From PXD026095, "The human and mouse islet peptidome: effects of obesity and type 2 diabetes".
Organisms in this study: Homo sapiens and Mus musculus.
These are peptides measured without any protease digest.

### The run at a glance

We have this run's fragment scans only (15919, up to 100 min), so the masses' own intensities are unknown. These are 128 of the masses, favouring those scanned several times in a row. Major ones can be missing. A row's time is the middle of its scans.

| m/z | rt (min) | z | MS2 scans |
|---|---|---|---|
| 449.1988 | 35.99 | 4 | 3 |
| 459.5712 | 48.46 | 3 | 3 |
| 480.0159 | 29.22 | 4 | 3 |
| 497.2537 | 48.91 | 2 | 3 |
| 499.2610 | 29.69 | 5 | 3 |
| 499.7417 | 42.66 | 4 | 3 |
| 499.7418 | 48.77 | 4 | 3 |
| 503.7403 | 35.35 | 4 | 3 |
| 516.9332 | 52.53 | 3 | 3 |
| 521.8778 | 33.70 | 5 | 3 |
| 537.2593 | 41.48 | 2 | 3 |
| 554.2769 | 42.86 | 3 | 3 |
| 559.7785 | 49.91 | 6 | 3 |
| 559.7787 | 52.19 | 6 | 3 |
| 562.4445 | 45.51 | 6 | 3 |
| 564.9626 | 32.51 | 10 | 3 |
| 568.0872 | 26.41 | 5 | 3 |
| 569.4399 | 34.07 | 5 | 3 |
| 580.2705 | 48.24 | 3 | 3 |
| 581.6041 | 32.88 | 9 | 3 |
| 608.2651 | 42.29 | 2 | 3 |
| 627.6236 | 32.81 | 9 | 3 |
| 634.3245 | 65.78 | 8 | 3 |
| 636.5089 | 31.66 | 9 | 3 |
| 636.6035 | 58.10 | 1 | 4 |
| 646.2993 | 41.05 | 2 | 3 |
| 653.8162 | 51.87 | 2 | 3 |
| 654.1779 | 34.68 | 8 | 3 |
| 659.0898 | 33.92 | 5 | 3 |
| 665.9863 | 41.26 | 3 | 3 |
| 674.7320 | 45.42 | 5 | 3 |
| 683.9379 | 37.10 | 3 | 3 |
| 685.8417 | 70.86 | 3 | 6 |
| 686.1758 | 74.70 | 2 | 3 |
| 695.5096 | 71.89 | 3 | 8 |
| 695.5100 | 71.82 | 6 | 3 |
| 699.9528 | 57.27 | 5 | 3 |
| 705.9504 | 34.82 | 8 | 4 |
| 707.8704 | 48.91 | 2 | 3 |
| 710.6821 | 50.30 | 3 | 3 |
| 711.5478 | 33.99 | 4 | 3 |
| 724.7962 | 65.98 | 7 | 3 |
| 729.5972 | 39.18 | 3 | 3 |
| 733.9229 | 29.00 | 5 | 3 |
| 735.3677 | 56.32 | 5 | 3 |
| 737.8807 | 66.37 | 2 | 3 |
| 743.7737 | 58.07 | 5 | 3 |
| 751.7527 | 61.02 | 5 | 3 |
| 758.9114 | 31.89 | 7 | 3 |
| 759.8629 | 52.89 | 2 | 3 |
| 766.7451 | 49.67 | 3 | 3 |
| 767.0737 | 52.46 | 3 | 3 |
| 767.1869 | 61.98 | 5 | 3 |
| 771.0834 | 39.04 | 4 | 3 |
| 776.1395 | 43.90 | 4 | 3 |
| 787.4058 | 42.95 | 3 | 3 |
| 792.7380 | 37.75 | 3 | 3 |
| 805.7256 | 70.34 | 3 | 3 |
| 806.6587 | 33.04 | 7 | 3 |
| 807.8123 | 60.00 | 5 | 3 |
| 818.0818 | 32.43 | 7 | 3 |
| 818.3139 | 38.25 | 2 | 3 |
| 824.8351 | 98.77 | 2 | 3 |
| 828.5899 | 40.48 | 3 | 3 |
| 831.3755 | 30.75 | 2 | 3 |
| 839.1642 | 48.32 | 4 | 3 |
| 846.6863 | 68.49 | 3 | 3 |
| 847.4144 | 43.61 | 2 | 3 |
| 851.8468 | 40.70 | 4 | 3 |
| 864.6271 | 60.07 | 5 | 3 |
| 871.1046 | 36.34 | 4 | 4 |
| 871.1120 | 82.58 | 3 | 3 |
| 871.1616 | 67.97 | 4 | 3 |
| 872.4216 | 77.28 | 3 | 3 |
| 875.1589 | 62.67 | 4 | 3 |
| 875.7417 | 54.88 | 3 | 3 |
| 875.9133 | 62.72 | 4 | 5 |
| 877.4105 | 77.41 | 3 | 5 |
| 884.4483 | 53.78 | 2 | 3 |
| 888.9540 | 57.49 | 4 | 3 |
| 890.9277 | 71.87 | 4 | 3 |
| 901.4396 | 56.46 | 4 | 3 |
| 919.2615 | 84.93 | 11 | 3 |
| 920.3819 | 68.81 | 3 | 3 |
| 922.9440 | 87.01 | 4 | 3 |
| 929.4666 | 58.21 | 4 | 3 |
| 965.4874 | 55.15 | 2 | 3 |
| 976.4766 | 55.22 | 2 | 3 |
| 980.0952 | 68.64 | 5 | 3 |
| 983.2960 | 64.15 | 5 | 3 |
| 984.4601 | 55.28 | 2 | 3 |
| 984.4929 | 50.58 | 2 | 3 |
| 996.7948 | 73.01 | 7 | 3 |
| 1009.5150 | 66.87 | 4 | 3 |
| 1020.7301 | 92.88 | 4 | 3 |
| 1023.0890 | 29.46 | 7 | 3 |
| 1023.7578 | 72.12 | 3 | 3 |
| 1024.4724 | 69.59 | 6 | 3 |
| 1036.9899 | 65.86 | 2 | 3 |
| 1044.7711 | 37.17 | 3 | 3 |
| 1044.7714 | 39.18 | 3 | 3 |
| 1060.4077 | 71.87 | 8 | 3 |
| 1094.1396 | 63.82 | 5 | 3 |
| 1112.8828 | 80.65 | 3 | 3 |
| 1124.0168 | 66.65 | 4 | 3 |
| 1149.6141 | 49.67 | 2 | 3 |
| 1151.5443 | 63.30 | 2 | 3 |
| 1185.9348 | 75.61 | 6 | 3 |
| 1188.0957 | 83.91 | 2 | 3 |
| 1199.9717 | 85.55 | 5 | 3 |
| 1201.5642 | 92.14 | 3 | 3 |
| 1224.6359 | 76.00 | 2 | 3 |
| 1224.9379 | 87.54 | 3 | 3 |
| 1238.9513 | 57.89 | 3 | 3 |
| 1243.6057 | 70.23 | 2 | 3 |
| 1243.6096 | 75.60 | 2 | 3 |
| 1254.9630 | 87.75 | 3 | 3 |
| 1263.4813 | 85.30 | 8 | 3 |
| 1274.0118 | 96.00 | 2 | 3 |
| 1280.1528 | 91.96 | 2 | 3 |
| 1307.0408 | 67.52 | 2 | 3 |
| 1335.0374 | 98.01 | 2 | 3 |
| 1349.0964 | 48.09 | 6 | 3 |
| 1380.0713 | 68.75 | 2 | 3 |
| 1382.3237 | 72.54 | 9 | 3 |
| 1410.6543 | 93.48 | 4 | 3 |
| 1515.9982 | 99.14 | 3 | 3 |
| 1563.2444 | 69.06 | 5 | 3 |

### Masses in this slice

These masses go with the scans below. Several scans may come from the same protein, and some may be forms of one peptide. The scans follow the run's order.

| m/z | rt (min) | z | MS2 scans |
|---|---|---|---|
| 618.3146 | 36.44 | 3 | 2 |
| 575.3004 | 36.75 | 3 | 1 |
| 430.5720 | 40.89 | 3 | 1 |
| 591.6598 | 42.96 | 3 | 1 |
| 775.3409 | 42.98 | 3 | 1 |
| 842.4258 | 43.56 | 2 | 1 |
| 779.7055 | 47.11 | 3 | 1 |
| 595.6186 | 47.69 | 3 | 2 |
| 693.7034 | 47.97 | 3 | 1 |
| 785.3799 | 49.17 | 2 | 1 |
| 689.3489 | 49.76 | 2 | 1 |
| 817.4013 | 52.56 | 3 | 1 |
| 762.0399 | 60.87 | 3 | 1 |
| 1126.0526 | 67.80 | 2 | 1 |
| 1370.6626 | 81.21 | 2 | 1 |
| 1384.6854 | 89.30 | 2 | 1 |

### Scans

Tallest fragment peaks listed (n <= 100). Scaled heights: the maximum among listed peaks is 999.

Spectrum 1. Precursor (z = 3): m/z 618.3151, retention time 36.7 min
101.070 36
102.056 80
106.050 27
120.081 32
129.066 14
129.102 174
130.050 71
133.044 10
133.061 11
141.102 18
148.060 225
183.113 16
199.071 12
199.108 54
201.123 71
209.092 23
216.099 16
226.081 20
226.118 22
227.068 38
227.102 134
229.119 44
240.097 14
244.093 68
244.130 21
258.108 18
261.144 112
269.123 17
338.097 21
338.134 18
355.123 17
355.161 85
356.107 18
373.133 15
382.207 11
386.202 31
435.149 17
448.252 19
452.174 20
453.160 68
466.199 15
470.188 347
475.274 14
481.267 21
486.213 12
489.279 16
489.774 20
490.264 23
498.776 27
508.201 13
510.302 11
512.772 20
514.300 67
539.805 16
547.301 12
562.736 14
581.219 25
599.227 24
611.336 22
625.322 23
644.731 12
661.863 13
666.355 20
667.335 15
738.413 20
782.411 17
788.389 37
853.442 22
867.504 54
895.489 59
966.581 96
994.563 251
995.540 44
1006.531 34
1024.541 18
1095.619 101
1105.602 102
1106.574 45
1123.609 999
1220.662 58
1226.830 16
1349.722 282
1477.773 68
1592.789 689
Interpreted peaks:
y1 +E 148.060
y2 +L 261.144
b4 386.202
b5 +K 514.300
b8 +PNG 782.411
b9 +L 895.489
b9++ 448.252
b10 +V 994.563
b11 +E 1123.609
b12 +P 1220.662
b14 +EQ 1477.773
b15 +D 1592.789
b16++ +L 853.442
y1-H2O 130.050
y4-H2O 486.213
b2-NH3 183.113
b3-H2O++ 120.081
b10-NH3++ 489.279
b11-H2O 1105.602
b11-NH3 1106.574
b13-H2O++ 666.355
b15-NH3++ 788.389
a9 867.504
a11 1095.619
internal AG 129.066
internal EP-CO 199.108
internal VE-CO 201.123
internal EP-H2O 209.092
internal QD-CO 216.099
internal EP 227.102
internal VE 229.119
internal EQ-H2O 240.097
internal QD 244.093
internal EQ 258.108
internal PNG 269.123
internal EQD-H2O 355.123
internal PEQ 355.161
internal EQD 373.133
internal PNGL 382.207
internal PEQD 470.188
imm(Q) 101.070
imm(E) 102.056
Top candidate: KAGEKPNGLVEPEQDLE
Reliability: 99%

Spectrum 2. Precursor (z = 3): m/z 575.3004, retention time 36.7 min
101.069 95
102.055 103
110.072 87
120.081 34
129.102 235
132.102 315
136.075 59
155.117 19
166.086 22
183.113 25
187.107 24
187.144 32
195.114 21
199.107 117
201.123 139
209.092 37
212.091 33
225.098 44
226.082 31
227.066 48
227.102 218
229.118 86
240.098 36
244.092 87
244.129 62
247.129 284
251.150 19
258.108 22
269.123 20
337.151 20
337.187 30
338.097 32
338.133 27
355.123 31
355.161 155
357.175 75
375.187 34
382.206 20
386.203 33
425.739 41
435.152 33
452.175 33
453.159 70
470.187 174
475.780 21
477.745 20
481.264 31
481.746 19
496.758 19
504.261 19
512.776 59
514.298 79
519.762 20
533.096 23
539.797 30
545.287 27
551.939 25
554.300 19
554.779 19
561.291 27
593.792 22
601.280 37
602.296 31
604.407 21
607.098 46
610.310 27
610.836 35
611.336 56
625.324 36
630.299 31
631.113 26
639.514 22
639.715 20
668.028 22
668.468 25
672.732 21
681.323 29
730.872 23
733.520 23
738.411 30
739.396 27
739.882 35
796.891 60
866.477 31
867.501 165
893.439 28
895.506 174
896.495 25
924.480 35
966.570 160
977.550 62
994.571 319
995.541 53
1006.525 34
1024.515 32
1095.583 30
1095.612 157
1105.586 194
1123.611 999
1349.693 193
Against scan 1, this peptide measures about 129.04 Da lighter. Shared peaks include scan 1's b4, b5, b9, b10 and b11. Moved by the same mass: that scan's y2 to 132.102 (y1 here).
Interpreted peaks:
y1 +L 132.102
y2 +D 247.129
y3 +Q 375.187
y5 +PE 601.280
b4 386.203
b5 +K 514.298
b9 895.506
b10 +V 994.571
b11 +E 1123.611
b12++ +P 610.836
b13 +E 1349.693
b14++ +Q 739.396
b15++ +D 796.891
y2-H2O 229.118
y3-H2O 357.175
b2-NH3 183.113
b3-H2O++ 120.081
b10-NH3 977.550
b11-H2O 1105.586
b14-NH3++ 730.872
a9 867.501
a10 966.570
a11 1095.612
internal EP-CO 199.107
internal EP-H2O 209.092
internal EP 227.102
internal EQ-H2O 240.098
internal QD 244.092
internal EQ 258.108
internal PNG 269.123
internal PEQ-H2O 337.151
internal PEQ 355.161
internal PNGL 382.206
internal PEQD 470.187
imm(Q) 101.069
imm(E) 102.055
Top candidate: KAGEKPNGLVEPEQDL
Reliability: 99%

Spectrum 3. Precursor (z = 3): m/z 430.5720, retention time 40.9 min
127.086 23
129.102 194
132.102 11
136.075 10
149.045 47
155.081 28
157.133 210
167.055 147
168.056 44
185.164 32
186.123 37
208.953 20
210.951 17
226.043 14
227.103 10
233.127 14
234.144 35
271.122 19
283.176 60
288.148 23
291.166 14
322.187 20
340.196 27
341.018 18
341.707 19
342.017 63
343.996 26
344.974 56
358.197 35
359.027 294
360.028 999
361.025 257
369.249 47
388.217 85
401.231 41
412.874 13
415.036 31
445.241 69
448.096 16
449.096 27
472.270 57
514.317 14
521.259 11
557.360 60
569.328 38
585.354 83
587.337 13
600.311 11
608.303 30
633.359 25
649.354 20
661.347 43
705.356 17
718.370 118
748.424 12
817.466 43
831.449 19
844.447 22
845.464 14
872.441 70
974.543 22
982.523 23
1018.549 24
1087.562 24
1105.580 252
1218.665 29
Interpreted peaks:
y2 +KS 234.144
y3 +G 291.166
y4 +P 388.217
y5 +G 445.241
y6 +Y 608.303
y7 +P 705.356
y9 +RL 974.543
y10 +M 1105.580
y11 +L 1218.665
b4 472.270
b5 +L 585.354
b6++ +P 341.707
b7 +Y 845.464
y10-H2O 1087.562
b9-NH3 982.523
a2 157.133
a5 557.360
internal PGK 283.176
internal GPGK 340.196
internal LMR 401.231
internal LMRL 514.317
internal PYGPGK 600.311
imm(Y) 136.075
Top candidate: ALMRLPYGPGKS
Reliability: 99%

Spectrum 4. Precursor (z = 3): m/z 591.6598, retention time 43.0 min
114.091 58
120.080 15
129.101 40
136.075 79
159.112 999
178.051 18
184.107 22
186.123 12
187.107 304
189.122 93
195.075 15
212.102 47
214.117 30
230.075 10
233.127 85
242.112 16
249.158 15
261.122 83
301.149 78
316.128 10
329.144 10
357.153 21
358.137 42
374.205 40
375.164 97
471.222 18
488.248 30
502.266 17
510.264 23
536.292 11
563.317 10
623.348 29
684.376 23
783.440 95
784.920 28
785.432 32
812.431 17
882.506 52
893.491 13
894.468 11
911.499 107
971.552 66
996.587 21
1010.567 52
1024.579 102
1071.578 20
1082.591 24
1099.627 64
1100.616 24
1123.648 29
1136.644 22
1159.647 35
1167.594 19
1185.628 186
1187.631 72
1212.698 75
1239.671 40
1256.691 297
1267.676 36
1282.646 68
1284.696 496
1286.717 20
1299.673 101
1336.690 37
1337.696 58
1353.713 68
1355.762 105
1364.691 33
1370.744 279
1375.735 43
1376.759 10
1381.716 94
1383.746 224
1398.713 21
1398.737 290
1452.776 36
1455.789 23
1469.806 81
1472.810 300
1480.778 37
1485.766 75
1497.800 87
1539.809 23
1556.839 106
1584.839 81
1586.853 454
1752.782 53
Interpreted peaks:
y2 +VA 189.122
y9 971.552
y11 +LQ 1212.698
y13 +PY 1472.810
y14 +N 1586.853
b2 +SV 187.107
b3 +N 301.149
b11 1256.691
b13 +DN 1485.766
b14 +V 1584.839
y10-NH3 1082.591
y13-NH3 1455.789
y14-H2O++ 784.920
b11-NH3 1239.671
b12-H2O 1353.713
a2 159.112
a14 1556.839
internal NP-CO 184.107
internal GK 186.123
internal NP 212.102
internal VN 214.117
internal DN 230.075
internal PY-CO 233.127
internal PY 261.122
internal DNV 329.144
internal PYL 374.205
internal NPY 375.164
internal NPYL 488.248
internal PYLQ 502.266
imm(Y) 136.075
Top candidate: SVNPYLQGKRLDNVVA
Reliability: 99%

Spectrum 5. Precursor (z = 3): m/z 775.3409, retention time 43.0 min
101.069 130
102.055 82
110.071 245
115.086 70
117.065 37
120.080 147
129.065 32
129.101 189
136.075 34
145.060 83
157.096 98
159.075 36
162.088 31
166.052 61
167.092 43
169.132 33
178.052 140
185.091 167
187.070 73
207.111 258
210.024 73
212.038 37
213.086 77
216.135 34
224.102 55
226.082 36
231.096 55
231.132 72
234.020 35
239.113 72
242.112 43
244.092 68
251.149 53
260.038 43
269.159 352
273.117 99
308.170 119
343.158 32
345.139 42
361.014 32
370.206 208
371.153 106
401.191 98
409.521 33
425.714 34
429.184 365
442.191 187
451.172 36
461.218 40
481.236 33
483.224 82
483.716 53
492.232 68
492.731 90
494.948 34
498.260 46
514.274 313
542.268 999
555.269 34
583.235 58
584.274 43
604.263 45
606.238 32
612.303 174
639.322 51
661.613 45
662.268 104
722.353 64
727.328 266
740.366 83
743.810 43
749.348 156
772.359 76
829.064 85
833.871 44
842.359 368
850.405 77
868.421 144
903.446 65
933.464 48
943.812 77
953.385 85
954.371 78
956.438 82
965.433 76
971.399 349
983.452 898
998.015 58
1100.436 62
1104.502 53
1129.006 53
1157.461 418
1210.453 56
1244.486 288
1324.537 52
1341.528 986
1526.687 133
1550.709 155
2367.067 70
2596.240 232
Interpreted peaks:
y2 +HL 269.159
y3 +T 370.206
y4 +Q 498.260
y5 +N 612.303
y6 +D 727.328
y7 +D 842.359
y8 +E 971.399
y9 +E 1100.436
y10 +G 1157.461
y11 +S 1244.486
y12 +P 1341.528
b4 429.184
b5 +L 542.268
b6 +P 639.322
b7 +T 740.366
b8 +Q 868.421
b9 +D 983.452
b9++ 492.232
b11++ +PS 584.274
y2-H2O 251.149
y4-NH3 481.236
y8-H2O 953.385
y8-NH3 954.371
y12-NH3 1324.537
y12-H2O++ 662.268
b7-H2O 722.353
b8-H2O 850.405
b8-H2O++ 425.714
b9-H2O 965.433
b9-H2O++ 483.224
b9-NH3++ 483.716
b12-NH3++ 604.263
a2 207.111
a4 401.191
a5 514.274
internal SG-CO 117.065
internal SG 145.060
internal PS-CO 157.096
internal GE-CO 159.075
internal PS 185.091
internal GE 187.070
internal DP 213.086
internal PSG-H2O 224.102
internal TH 239.113
internal PSG 242.112
internal QD 244.092
internal GHL 308.170
internal TQD 345.139
internal PSGE 371.153
internal PTQD 442.191
imm(Q) 101.069
imm(E) 102.055
imm(H) 110.071
imm(F) 120.080
Top candidate: SFGHLPTQDPSGEEDDNQTHL
Reliability: 99%

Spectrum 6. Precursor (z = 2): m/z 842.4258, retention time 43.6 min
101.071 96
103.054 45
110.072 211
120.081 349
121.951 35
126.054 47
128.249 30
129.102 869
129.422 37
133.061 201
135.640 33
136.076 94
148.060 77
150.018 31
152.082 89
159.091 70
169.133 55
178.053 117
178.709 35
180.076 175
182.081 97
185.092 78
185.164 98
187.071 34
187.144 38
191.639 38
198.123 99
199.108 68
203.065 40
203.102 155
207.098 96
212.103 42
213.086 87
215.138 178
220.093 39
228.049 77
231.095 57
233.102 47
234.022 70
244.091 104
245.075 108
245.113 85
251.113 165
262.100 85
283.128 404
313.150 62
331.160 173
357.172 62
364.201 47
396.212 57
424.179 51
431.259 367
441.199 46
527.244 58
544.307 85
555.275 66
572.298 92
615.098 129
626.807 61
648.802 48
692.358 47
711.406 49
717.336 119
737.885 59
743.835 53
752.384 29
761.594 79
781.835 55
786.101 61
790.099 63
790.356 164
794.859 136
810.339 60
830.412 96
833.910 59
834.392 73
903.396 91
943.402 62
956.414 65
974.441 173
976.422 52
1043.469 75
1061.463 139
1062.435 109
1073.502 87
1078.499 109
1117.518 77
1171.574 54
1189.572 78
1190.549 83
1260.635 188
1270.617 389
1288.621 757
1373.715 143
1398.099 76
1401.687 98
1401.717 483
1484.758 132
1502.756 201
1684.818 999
Interpreted peaks:
y1 +Y 182.081
y2 +T 283.128
y3 +I 396.212
b3 +SKD 331.160
b5 +QL 572.298
b8 +SED 903.396
b9 +A 974.441
b10 +S 1061.463
b11 +K 1189.572
b12 +V 1288.621
b13 +I 1401.717
b14 +T 1502.756
b2-H2O 198.123
b2-NH3 199.108
b3-H2O 313.150
b5-NH3 555.275
b9-H2O 956.414
b10-H2O 1043.469
b11-H2O 1171.574
b12-H2O 1270.617
b13-H2O++ 692.358
b14-H2O 1484.758
a5 544.307
a12 1260.635
a13 1373.715
prec-NH3++ 833.910
internal DQL 357.172
imm(Q) 101.071
imm(Y) 136.076
Top candidate: SKDQLSEDASKVITY
Reliability: 98%

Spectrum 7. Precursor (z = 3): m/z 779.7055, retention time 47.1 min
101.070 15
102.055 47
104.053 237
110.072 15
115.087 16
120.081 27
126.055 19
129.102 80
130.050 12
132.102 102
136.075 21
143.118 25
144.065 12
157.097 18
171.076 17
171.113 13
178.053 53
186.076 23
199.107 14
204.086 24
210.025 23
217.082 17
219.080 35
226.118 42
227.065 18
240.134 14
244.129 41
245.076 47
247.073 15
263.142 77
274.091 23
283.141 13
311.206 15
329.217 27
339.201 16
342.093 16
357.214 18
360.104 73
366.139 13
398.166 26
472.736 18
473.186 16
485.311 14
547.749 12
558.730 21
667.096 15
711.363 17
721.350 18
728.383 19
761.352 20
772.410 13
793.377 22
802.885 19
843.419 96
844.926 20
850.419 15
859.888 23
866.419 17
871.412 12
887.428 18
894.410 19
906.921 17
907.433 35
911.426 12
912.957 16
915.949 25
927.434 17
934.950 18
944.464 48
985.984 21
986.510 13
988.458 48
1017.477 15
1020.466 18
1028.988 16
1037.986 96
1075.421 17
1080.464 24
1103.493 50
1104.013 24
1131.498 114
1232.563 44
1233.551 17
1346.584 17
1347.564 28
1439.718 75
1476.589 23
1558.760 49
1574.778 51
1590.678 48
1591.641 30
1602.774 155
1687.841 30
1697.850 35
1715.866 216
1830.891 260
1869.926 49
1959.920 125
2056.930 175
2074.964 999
Interpreted peaks:
y1 +L 132.102
y2 +M 263.142
b2 +VG 157.097
b3 +S 244.129
b4 +L 357.214
b5 +K 485.311
b7 +NE 728.383
b8 +D 843.419
b9 +T 944.464
b9++ 472.736
b13 1439.718
b14 +Y 1602.774
b15 +L 1715.866
b16 +D 1830.891
b16++ 915.949
b17 +E 1959.920
b18 +D 2074.964
b18++ 1037.986
b19++ +M 1103.493
b3-H2O 226.118
b4-H2O 339.201
b7-NH3 711.363
b9-NH3 927.434
b14-NH3++ 793.377
b15-H2O 1697.850
b16-NH3++ 907.433
b18-H2O 2056.930
b18-H2O++ 1028.988
a2 129.102
a4 329.217
a14 1574.778
internal TP-CO 171.113
internal TP 199.107
internal DT 217.082
internal DM-CO 219.080
internal ED-H2O 227.065
internal ED 245.076
internal DM 247.073
internal DED-H2O 342.093
internal DED 360.104
internal LDED 473.186
internal PNRQYL 772.410
imm(Q) 101.070
imm(E) 102.055
imm(M) 104.053
imm(Y) 136.075
Top candidate: VGSLKNEDTPNRQYLDEDML
Reliability: 99%

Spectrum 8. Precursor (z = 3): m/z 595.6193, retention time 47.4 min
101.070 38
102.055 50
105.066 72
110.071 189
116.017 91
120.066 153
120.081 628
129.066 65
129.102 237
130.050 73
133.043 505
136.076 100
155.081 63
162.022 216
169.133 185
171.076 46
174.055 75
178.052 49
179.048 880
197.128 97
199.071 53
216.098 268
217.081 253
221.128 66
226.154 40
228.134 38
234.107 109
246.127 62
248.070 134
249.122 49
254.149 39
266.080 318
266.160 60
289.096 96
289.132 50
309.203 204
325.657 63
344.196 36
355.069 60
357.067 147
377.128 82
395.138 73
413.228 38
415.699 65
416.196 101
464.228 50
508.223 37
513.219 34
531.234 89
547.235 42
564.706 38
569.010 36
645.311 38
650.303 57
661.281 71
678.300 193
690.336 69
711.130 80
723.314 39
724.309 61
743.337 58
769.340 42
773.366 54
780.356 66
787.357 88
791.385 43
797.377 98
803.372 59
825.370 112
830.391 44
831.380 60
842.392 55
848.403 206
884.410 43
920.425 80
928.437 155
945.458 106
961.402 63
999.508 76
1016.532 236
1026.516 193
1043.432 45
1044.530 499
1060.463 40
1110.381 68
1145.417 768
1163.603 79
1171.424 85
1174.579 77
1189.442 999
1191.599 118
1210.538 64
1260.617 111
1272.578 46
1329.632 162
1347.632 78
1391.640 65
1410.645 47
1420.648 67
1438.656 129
Interpreted peaks:
y1 +T 120.066
y2 +N 234.107
b2 +HK 266.160
b3 +F 413.228
b5 +YN 690.336
b6 +T 791.385
b7 +G 848.403
b8 +P 945.458
b9 +V 1044.530
b10 +F 1191.599
b12 +SC(cam) 1438.656
y1-H2O 102.055
y2-H2O 216.098
y2-NH3 217.081
y6-H2O 723.314
y8-NH3 920.425
b6-H2O 773.366
b7-H2O 830.391
b7-NH3 831.380
b7-H2O++ 415.699
b7-NH3++ 416.196
b8-NH3 928.437
b8-H2O++ 464.228
b9-H2O 1026.516
b10-NH3 1174.579
b11-H2O 1260.617
b12-H2O 1420.648
a9 1016.532
a10 1163.603
internal GPV 254.149
internal PVF 344.196
internal FSC(cam)-H2O 377.128
internal FSC(cam) 395.138
internal FSC(cam)L 508.223
imm(H) 110.071
imm(F) 120.081
imm(C(cam)) 133.043
imm(Y) 136.076
Top candidate: HKFYNTGPVFSC(cam)LNT
Reliability: 99%

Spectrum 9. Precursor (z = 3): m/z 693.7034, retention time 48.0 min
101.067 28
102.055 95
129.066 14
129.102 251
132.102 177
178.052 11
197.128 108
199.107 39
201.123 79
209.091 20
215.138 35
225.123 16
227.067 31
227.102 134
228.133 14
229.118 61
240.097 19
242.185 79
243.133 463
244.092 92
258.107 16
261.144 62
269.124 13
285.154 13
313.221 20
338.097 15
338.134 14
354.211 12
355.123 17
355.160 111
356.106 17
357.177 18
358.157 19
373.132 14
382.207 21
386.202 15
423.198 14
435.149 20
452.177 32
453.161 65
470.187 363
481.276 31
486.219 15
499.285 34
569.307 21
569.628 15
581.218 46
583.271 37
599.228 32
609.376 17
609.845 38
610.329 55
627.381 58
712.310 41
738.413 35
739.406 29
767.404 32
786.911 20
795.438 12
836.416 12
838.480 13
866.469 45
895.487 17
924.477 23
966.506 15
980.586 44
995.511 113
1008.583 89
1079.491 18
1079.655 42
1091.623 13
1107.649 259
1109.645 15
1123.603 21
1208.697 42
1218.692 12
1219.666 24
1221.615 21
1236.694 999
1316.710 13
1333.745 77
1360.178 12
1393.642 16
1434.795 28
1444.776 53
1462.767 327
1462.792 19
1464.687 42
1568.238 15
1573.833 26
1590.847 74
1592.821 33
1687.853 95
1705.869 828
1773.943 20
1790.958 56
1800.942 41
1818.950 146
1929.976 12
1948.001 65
Interpreted peaks:
y1 +L 132.102
y2 +E 261.144
b2 +LK 242.185
b3 +A 313.221
b5 +GE 499.285
b6 +K 627.381
b8 +PN 838.480
b9 +G 895.487
b10 +L 1008.583
b11 +V 1107.649
b12 +E 1236.694
b13 +P 1333.745
b14 +E 1462.792
b15 +Q 1590.847
b16 +D 1705.869
b17 +L 1818.950
b18 +E 1948.001
y2-H2O 243.133
b5-H2O 481.276
b6-H2O 609.376
b7-NH3++ 354.211
b12-H2O 1218.692
b12-NH3 1219.666
b12-H2O++ 609.845
b12-NH3++ 610.329
b13-NH3 1316.710
b14-H2O 1444.776
b15-NH3 1573.833
b16-H2O 1687.853
b17-H2O 1800.942
b18-H2O 1929.976
a10 980.586
a11 1079.655
a12 1208.697
a14 1434.795
a17 1790.958
internal AG 129.066
internal EP-CO 199.107
internal VE-CO 201.123
internal EP-H2O 209.091
internal EP 227.102
internal VE 229.118
internal EQ-H2O 240.097
internal QD 244.092
internal EQ 258.107
internal PNG 269.124
internal NGL 285.154
internal EQD-H2O 355.123
internal PEQ 355.160
internal QDL 357.177
internal EQD 373.132
internal PNGL 382.207
internal KAGE 386.202
internal PEQD 470.187
internal EQDL 486.219
internal PEQDL 583.271
internal PEQDLE 712.310
imm(E) 102.055
Top candidate: LKAGEKPNGLVEPEQDLEL
Reliability: 98%

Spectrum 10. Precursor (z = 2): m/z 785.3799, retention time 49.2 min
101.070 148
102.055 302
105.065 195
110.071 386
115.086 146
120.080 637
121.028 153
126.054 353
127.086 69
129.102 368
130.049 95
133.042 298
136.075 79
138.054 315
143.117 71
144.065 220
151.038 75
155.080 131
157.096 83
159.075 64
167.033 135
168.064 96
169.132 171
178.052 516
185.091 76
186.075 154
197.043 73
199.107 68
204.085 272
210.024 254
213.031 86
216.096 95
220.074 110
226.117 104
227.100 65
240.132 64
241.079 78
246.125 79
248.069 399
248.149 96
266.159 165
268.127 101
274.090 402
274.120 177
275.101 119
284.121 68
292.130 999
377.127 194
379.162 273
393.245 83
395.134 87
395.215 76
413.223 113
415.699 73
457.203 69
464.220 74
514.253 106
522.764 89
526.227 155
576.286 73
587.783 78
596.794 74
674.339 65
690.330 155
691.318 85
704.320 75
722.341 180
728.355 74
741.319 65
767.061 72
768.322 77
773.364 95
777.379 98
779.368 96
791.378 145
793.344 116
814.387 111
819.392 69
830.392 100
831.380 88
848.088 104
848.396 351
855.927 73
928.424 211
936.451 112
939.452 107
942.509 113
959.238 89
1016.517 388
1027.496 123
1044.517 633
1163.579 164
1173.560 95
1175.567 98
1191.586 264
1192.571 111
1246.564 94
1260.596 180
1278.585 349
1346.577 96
Relative to scan 8, this peptide measures about 215.09 Da lighter. Recurring here: that scan's b2, b3, b5, b6, b7, b9 and b10.
Interpreted peaks:
y2 +C(cam)L 292.130
y3 +S 379.162
y4 +F 526.227
y6 +PV 722.341
y7 +G 779.368
b2 +HK 266.159
b3 +F 413.223
b4 +Y 576.286
b5 +N 690.330
b6 +T 791.378
b7 +G 848.396
b9 +PV 1044.517
b9++ 522.764
b10 +F 1191.586
y2-H2O 274.120
b2-H2O 248.149
b3-H2O 395.215
b6-H2O 773.364
b7-H2O 830.392
b7-NH3 831.380
b7-H2O++ 415.699
b8-NH3 928.424
b8-H2O++ 464.220
b9-NH3 1027.496
b9-NH3++ 514.253
b10-NH3++ 587.783
b11-H2O 1260.596
a9 1016.517
internal FSC(cam)-H2O 377.127
internal FSC(cam) 395.134
imm(H) 110.071
imm(F) 120.080
imm(C(cam)) 133.042
imm(Y) 136.075
Top candidate: HKFYNTGPVFSC(cam)L
Reliability: 98%

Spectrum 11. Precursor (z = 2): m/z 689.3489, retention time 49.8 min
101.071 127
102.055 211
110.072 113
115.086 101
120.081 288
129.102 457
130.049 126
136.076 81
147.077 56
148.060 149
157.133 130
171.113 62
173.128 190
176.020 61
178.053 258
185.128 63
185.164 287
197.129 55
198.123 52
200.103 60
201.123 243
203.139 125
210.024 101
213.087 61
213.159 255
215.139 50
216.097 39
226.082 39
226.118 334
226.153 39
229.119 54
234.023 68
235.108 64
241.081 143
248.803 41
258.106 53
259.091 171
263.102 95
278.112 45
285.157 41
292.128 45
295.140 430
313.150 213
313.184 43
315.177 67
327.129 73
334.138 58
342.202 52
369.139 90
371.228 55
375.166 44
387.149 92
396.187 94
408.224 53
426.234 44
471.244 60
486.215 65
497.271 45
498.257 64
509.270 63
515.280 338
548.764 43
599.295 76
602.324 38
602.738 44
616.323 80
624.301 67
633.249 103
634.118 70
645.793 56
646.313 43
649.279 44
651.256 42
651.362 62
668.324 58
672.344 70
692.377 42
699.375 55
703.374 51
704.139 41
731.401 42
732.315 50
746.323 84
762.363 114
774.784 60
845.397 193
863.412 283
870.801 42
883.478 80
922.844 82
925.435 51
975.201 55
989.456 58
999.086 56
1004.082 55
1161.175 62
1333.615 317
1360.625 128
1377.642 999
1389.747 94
Interpreted peaks:
y2 +LA 203.139
y5 +PQS 515.280
y6 +T 616.323
b2 +IV 213.159
b3 +E 342.202
b4 +E 471.244
b5 +Q 599.295
b6 +Y 762.363
b7 +T 863.412
y2-H2O 185.128
y5-H2O 497.271
y5-NH3 498.257
b7-H2O 845.397
a2 185.164
imm(Q) 101.071
imm(E) 102.055
imm(Y) 136.076
Top candidate: IVEEQYTPQSLA
Reliability: 99%

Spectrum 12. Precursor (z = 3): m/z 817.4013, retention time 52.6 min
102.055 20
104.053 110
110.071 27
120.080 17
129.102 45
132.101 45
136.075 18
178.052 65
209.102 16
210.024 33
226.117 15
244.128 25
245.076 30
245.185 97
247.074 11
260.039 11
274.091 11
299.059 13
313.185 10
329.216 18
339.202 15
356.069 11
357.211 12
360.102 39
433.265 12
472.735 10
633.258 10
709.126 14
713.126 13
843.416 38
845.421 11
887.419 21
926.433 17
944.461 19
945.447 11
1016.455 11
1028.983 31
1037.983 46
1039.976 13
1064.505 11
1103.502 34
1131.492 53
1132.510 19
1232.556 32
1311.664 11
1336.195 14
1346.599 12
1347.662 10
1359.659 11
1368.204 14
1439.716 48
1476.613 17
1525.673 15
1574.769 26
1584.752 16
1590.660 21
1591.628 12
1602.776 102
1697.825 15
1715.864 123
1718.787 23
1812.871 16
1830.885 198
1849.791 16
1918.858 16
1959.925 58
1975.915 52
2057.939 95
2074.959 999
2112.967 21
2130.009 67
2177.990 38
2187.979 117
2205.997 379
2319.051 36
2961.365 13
Against scan 7, the neutral mass is about 113.09 Da heavier. Recurring here: scan 7's b14, b15, b16, b17, b18, b18++, b19++ and y1.
Interpreted peaks:
y1 +L 132.101
y2 +L 245.185
b3 +VGS 244.128
b4 +L 357.211
b8 843.416
b9 +T 944.461
b9++ 472.735
b12 +PNR 1311.664
b13 +Q 1439.716
b14 +Y 1602.776
b15 +L 1715.864
b16 +D 1830.885
b17 +E 1959.925
b18 +D 2074.959
b18++ 1037.983
b19 +M 2205.997
b19++ 1103.502
b3-H2O 226.117
b4-H2O 339.202
b16-H2O 1812.871
b18-NH3 2057.939
b18-H2O++ 1028.983
b19-H2O 2187.979
a2 129.102
a4 329.216
a19 2177.990
internal ED 245.076
internal DM 247.074
internal DED 360.102
imm(E) 102.055
imm(M) 104.053
imm(Y) 136.075
Top candidate: VGSLKNEDTPNRQYLDEDMLL
Reliability: 99%

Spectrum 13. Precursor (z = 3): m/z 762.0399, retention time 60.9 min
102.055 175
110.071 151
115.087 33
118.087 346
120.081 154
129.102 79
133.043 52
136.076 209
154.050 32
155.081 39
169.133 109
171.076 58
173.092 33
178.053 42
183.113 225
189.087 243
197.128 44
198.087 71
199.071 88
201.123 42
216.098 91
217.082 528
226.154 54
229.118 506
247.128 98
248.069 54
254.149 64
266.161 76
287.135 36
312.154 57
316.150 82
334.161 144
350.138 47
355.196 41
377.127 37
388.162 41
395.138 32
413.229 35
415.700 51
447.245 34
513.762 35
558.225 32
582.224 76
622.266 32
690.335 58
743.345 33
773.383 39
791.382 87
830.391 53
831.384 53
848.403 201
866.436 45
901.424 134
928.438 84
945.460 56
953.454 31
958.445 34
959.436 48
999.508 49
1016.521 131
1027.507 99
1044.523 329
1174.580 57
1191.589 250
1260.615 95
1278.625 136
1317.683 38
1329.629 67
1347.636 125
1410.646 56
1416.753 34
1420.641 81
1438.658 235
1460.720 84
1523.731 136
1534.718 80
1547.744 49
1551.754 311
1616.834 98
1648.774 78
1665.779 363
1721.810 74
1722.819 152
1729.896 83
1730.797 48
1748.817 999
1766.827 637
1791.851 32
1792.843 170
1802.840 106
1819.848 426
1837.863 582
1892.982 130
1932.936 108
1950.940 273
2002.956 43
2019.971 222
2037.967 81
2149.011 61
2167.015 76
Compared with scan 8, this peptide measures about 499.26 Da heavier. Recurring here: scan 8's b3, b5, b6, b7, b8, b9, b10 and b12.
Interpreted peaks:
y1 +V 118.087
y2 +E 247.128
y3 +S 334.161
y4 +L 447.245
b2 +HK 266.161
b3 +F 413.229
b5 +YN 690.335
b6 +T 791.382
b7 +G 848.403
b8 +P 945.460
b9 +V 1044.523
b10 +F 1191.589
b11 +S 1278.625
b12 +C(cam) 1438.658
b13 +L 1551.754
b14 +N 1665.779
b15 +T 1766.827
b16 +A 1837.863
b17 +L 1950.940
b18 +S 2037.967
b19 +E 2167.015
y2-H2O 229.118
y3-H2O 316.150
b7-H2O 830.391
b7-NH3 831.384
b7-H2O++ 415.700
b8-NH3 928.438
b9-NH3 1027.507
b9-H2O++ 513.762
b11-H2O 1260.615
b12-H2O 1420.641
b13-NH3 1534.718
b15-H2O 1748.817
b16-H2O 1819.848
b17-H2O 1932.936
b18-H2O 2019.971
b19-H2O 2149.011
internal GP 155.081
internal PV-CO 169.133
internal TA 173.092
internal LS-H2O 183.113
internal SE-CO 189.087
internal PV 197.128
internal NT-H2O 198.087
internal SE-H2O 199.071
internal LS 201.123
internal NT 216.098
internal SE 217.082
internal SC(cam) 248.069
internal GPV 254.149
internal NTA 287.135
internal TGPV 355.196
internal FSC(cam)-H2O 377.127
internal C(cam)LN 388.162
internal FSC(cam) 395.138
imm(E) 102.055
imm(H) 110.071
imm(F) 120.081
imm(C(cam)) 133.043
imm(Y) 136.076
Top candidate: HKFYNTGPVFSC(cam)LNTALSEV
Reliability: 99%

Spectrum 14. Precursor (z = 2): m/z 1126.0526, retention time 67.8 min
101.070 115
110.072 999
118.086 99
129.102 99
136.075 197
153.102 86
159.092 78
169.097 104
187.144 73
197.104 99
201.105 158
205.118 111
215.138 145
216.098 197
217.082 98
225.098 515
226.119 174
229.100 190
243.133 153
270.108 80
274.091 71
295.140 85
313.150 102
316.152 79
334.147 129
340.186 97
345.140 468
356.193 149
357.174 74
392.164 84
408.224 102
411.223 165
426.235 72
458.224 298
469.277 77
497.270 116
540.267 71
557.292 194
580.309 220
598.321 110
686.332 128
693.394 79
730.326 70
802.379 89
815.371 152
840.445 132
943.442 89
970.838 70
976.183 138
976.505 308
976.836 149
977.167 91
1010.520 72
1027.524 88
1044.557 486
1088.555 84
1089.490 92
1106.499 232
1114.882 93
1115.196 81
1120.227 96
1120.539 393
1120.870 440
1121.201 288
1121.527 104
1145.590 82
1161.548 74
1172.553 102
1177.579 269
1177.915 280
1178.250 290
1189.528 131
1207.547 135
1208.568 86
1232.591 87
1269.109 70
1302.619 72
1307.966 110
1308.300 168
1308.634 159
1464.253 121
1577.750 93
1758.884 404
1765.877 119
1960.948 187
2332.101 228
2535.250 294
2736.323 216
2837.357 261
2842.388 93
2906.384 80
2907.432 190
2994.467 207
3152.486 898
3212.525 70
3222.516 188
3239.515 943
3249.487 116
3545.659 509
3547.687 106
Interpreted peaks:
y1 +V 118.086
y2 +S 205.118
y10 1044.557
b2 +TN 216.098
b3 +E 345.140
b4 +I 458.224
b5 +V 557.292
b6 +E 686.332
b7 +E 815.371
b8 +Q 943.442
b9 +Y 1106.499
b10 +T 1207.547
y3-H2O 316.152
y10-NH3 1027.524
b5-NH3 540.267
b10-H2O 1189.528
imm(Q) 101.070
imm(Y) 136.075
Top candidate: TNEIVEEQYTPQSLATLESV
Reliability: 99%

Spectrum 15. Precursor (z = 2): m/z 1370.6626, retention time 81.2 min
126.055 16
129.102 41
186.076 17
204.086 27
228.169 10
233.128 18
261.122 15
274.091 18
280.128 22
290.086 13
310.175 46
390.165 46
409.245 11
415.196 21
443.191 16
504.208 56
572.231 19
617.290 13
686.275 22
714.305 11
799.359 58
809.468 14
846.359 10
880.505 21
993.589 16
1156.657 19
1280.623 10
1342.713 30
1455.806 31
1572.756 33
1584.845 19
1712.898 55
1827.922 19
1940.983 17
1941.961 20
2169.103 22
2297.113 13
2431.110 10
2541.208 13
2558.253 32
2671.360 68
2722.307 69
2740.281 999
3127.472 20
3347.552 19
Interpreted peaks:
y2 +KY 310.175
y3 +V 409.245
y6 +RML 809.468
y7 +A 880.505
y8 +L 993.589
y9 +Y 1156.657
y11 +GE 1342.713
y12 +L 1455.806
y13 +E 1584.845
y14 +Q 1712.898
y15 +D 1827.922
y16 +N 1941.961
y18 +NL 2169.103
y21 +PYE 2558.253
b3 +(pyro)-QAP 280.128
b4 +Y 443.191
b5 +E 572.231
b6 +N 686.275
b7 +L 799.359
a4 415.196
internal PYE 390.165
internal PYEN 504.208
internal PYENL 617.290
Top candidate: (pyro)-QAPYENLNDQELGEYLARMLVKY
Reliability: 99%

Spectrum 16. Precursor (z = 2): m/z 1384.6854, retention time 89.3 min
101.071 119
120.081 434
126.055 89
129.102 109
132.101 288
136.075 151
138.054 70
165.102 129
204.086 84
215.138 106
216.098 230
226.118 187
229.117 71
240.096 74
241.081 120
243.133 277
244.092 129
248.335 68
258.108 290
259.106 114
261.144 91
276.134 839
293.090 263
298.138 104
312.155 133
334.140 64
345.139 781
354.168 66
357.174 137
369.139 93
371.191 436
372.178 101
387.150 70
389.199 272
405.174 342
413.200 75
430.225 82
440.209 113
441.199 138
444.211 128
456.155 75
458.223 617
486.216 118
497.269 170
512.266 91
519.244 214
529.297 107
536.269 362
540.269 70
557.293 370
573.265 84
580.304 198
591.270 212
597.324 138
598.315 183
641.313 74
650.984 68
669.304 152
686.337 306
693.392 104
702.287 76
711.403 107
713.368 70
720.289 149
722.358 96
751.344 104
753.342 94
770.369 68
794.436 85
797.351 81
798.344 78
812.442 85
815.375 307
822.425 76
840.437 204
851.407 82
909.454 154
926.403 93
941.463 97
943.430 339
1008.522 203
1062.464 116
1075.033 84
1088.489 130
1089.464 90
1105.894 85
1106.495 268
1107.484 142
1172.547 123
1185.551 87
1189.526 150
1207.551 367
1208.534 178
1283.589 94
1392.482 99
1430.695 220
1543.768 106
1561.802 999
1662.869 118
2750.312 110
Compared with scan 14, the neutral mass is about 517.27 Da heavier. Recurring here: scan 14's b3, b4, b5, b6, b7, b8, b9 and b10. Shifted by that mass: scan 14's y10 to 1561.802 (y14 here).
Interpreted peaks:
y1 +L 132.101
y2 +E 261.144
y3 +Q 389.199
y4 +F 536.269
y6 +SV 722.358
y7 +E 851.407
y14 1561.802
y15 +T 1662.869
b2 +TN 216.098
b3 +E 345.139
b4 +I 458.223
b5 +V 557.293
b6 +E 686.337
b7 +E 815.375
b8 +Q 943.430
b9 +Y 1106.495
b10 +T 1207.551
y2-H2O 243.133
y3-H2O 371.191
y3-NH3 372.178
y4-NH3 519.244
b4-H2O 440.209
b4-NH3 441.199
b5-NH3 540.269
b6-NH3 669.304
b7-NH3 798.344
b8-NH3 926.403
b9-H2O 1088.489
b9-NH3 1089.464
b10-H2O 1189.526
a4 430.225
a5 529.297
internal TL 215.138
internal PQ 226.118
internal VE 229.117
internal EQ-H2O 240.096
internal NE 244.092
internal EQ 258.108
internal FQ 276.134
internal NEI 357.174
internal EEQ-H2O 369.139
internal EEQ 387.150
internal FQE 405.174
internal VEEQ 486.216
internal PQSLA 497.269
internal PQSLAT 598.315
imm(Q) 101.071
imm(F) 120.081
imm(Y) 136.075
Top candidate: TNEIVEEQYTPQSLATLESVFQEL
Reliability: 98%

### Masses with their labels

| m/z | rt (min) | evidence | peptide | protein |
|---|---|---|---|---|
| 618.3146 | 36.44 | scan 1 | KAGEKPNGLVEPEQDLE | Scg2 |
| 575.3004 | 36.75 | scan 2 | KAGEKPNGLVEPEQDL | Scg2 |
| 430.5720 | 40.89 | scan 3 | ALMRLPYGPGKS | Scg2 |
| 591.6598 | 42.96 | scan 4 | SVNPYLQGKRLDNVVA | Scg5 |
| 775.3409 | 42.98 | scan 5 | SFGHLPTQDPSGEEDDNQTHL | Ucn3 |
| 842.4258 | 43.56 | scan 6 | SKDQLSEDASKVITY | Scg2 |
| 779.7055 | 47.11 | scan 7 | VGSLKNEDTPNRQYLDEDML | Scg2 |
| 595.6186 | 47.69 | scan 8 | HKFYNTGPVFSC(cam)LNT | Ucn3 |
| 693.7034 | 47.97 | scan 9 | LKAGEKPNGLVEPEQDLEL | Scg2 |
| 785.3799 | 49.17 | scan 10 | HKFYNTGPVFSC(cam)L | Ucn3 |
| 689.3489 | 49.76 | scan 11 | IVEEQYTPQSLA | Scg2 |
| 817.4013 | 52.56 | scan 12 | VGSLKNEDTPNRQYLDEDMLL | Scg2 |
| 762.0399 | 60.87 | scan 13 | HKFYNTGPVFSC(cam)LNTALSEV | Ucn3 |
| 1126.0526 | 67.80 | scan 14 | TNEIVEEQYTPQSLATLESV | Scg2 |
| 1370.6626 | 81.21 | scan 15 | (pyro)-QAPYENLNDQELGEYLARMLVKY | Scg2 |
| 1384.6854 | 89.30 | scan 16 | TNEIVEEQYTPQSLATLESVFQEL | Scg2 |

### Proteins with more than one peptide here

- Scans 1, 2, 3, 6, 7, 9, 11, 12, 14, 15 and 16: 11 peptides of Secretogranin-2 (Scg2, Q03517, Mus musculus). These scans cover residues 184-207, 301-315, 371-389, 464-475, 493-515 and 571-591 of its 617 residues.
- Scans 5, 8, 10 and 13: 4 peptides of Urocortin-3 (Ucn3, Q924A4, Mus musculus). These scans cover residues 24-43 and 58-78 of its 164 residues.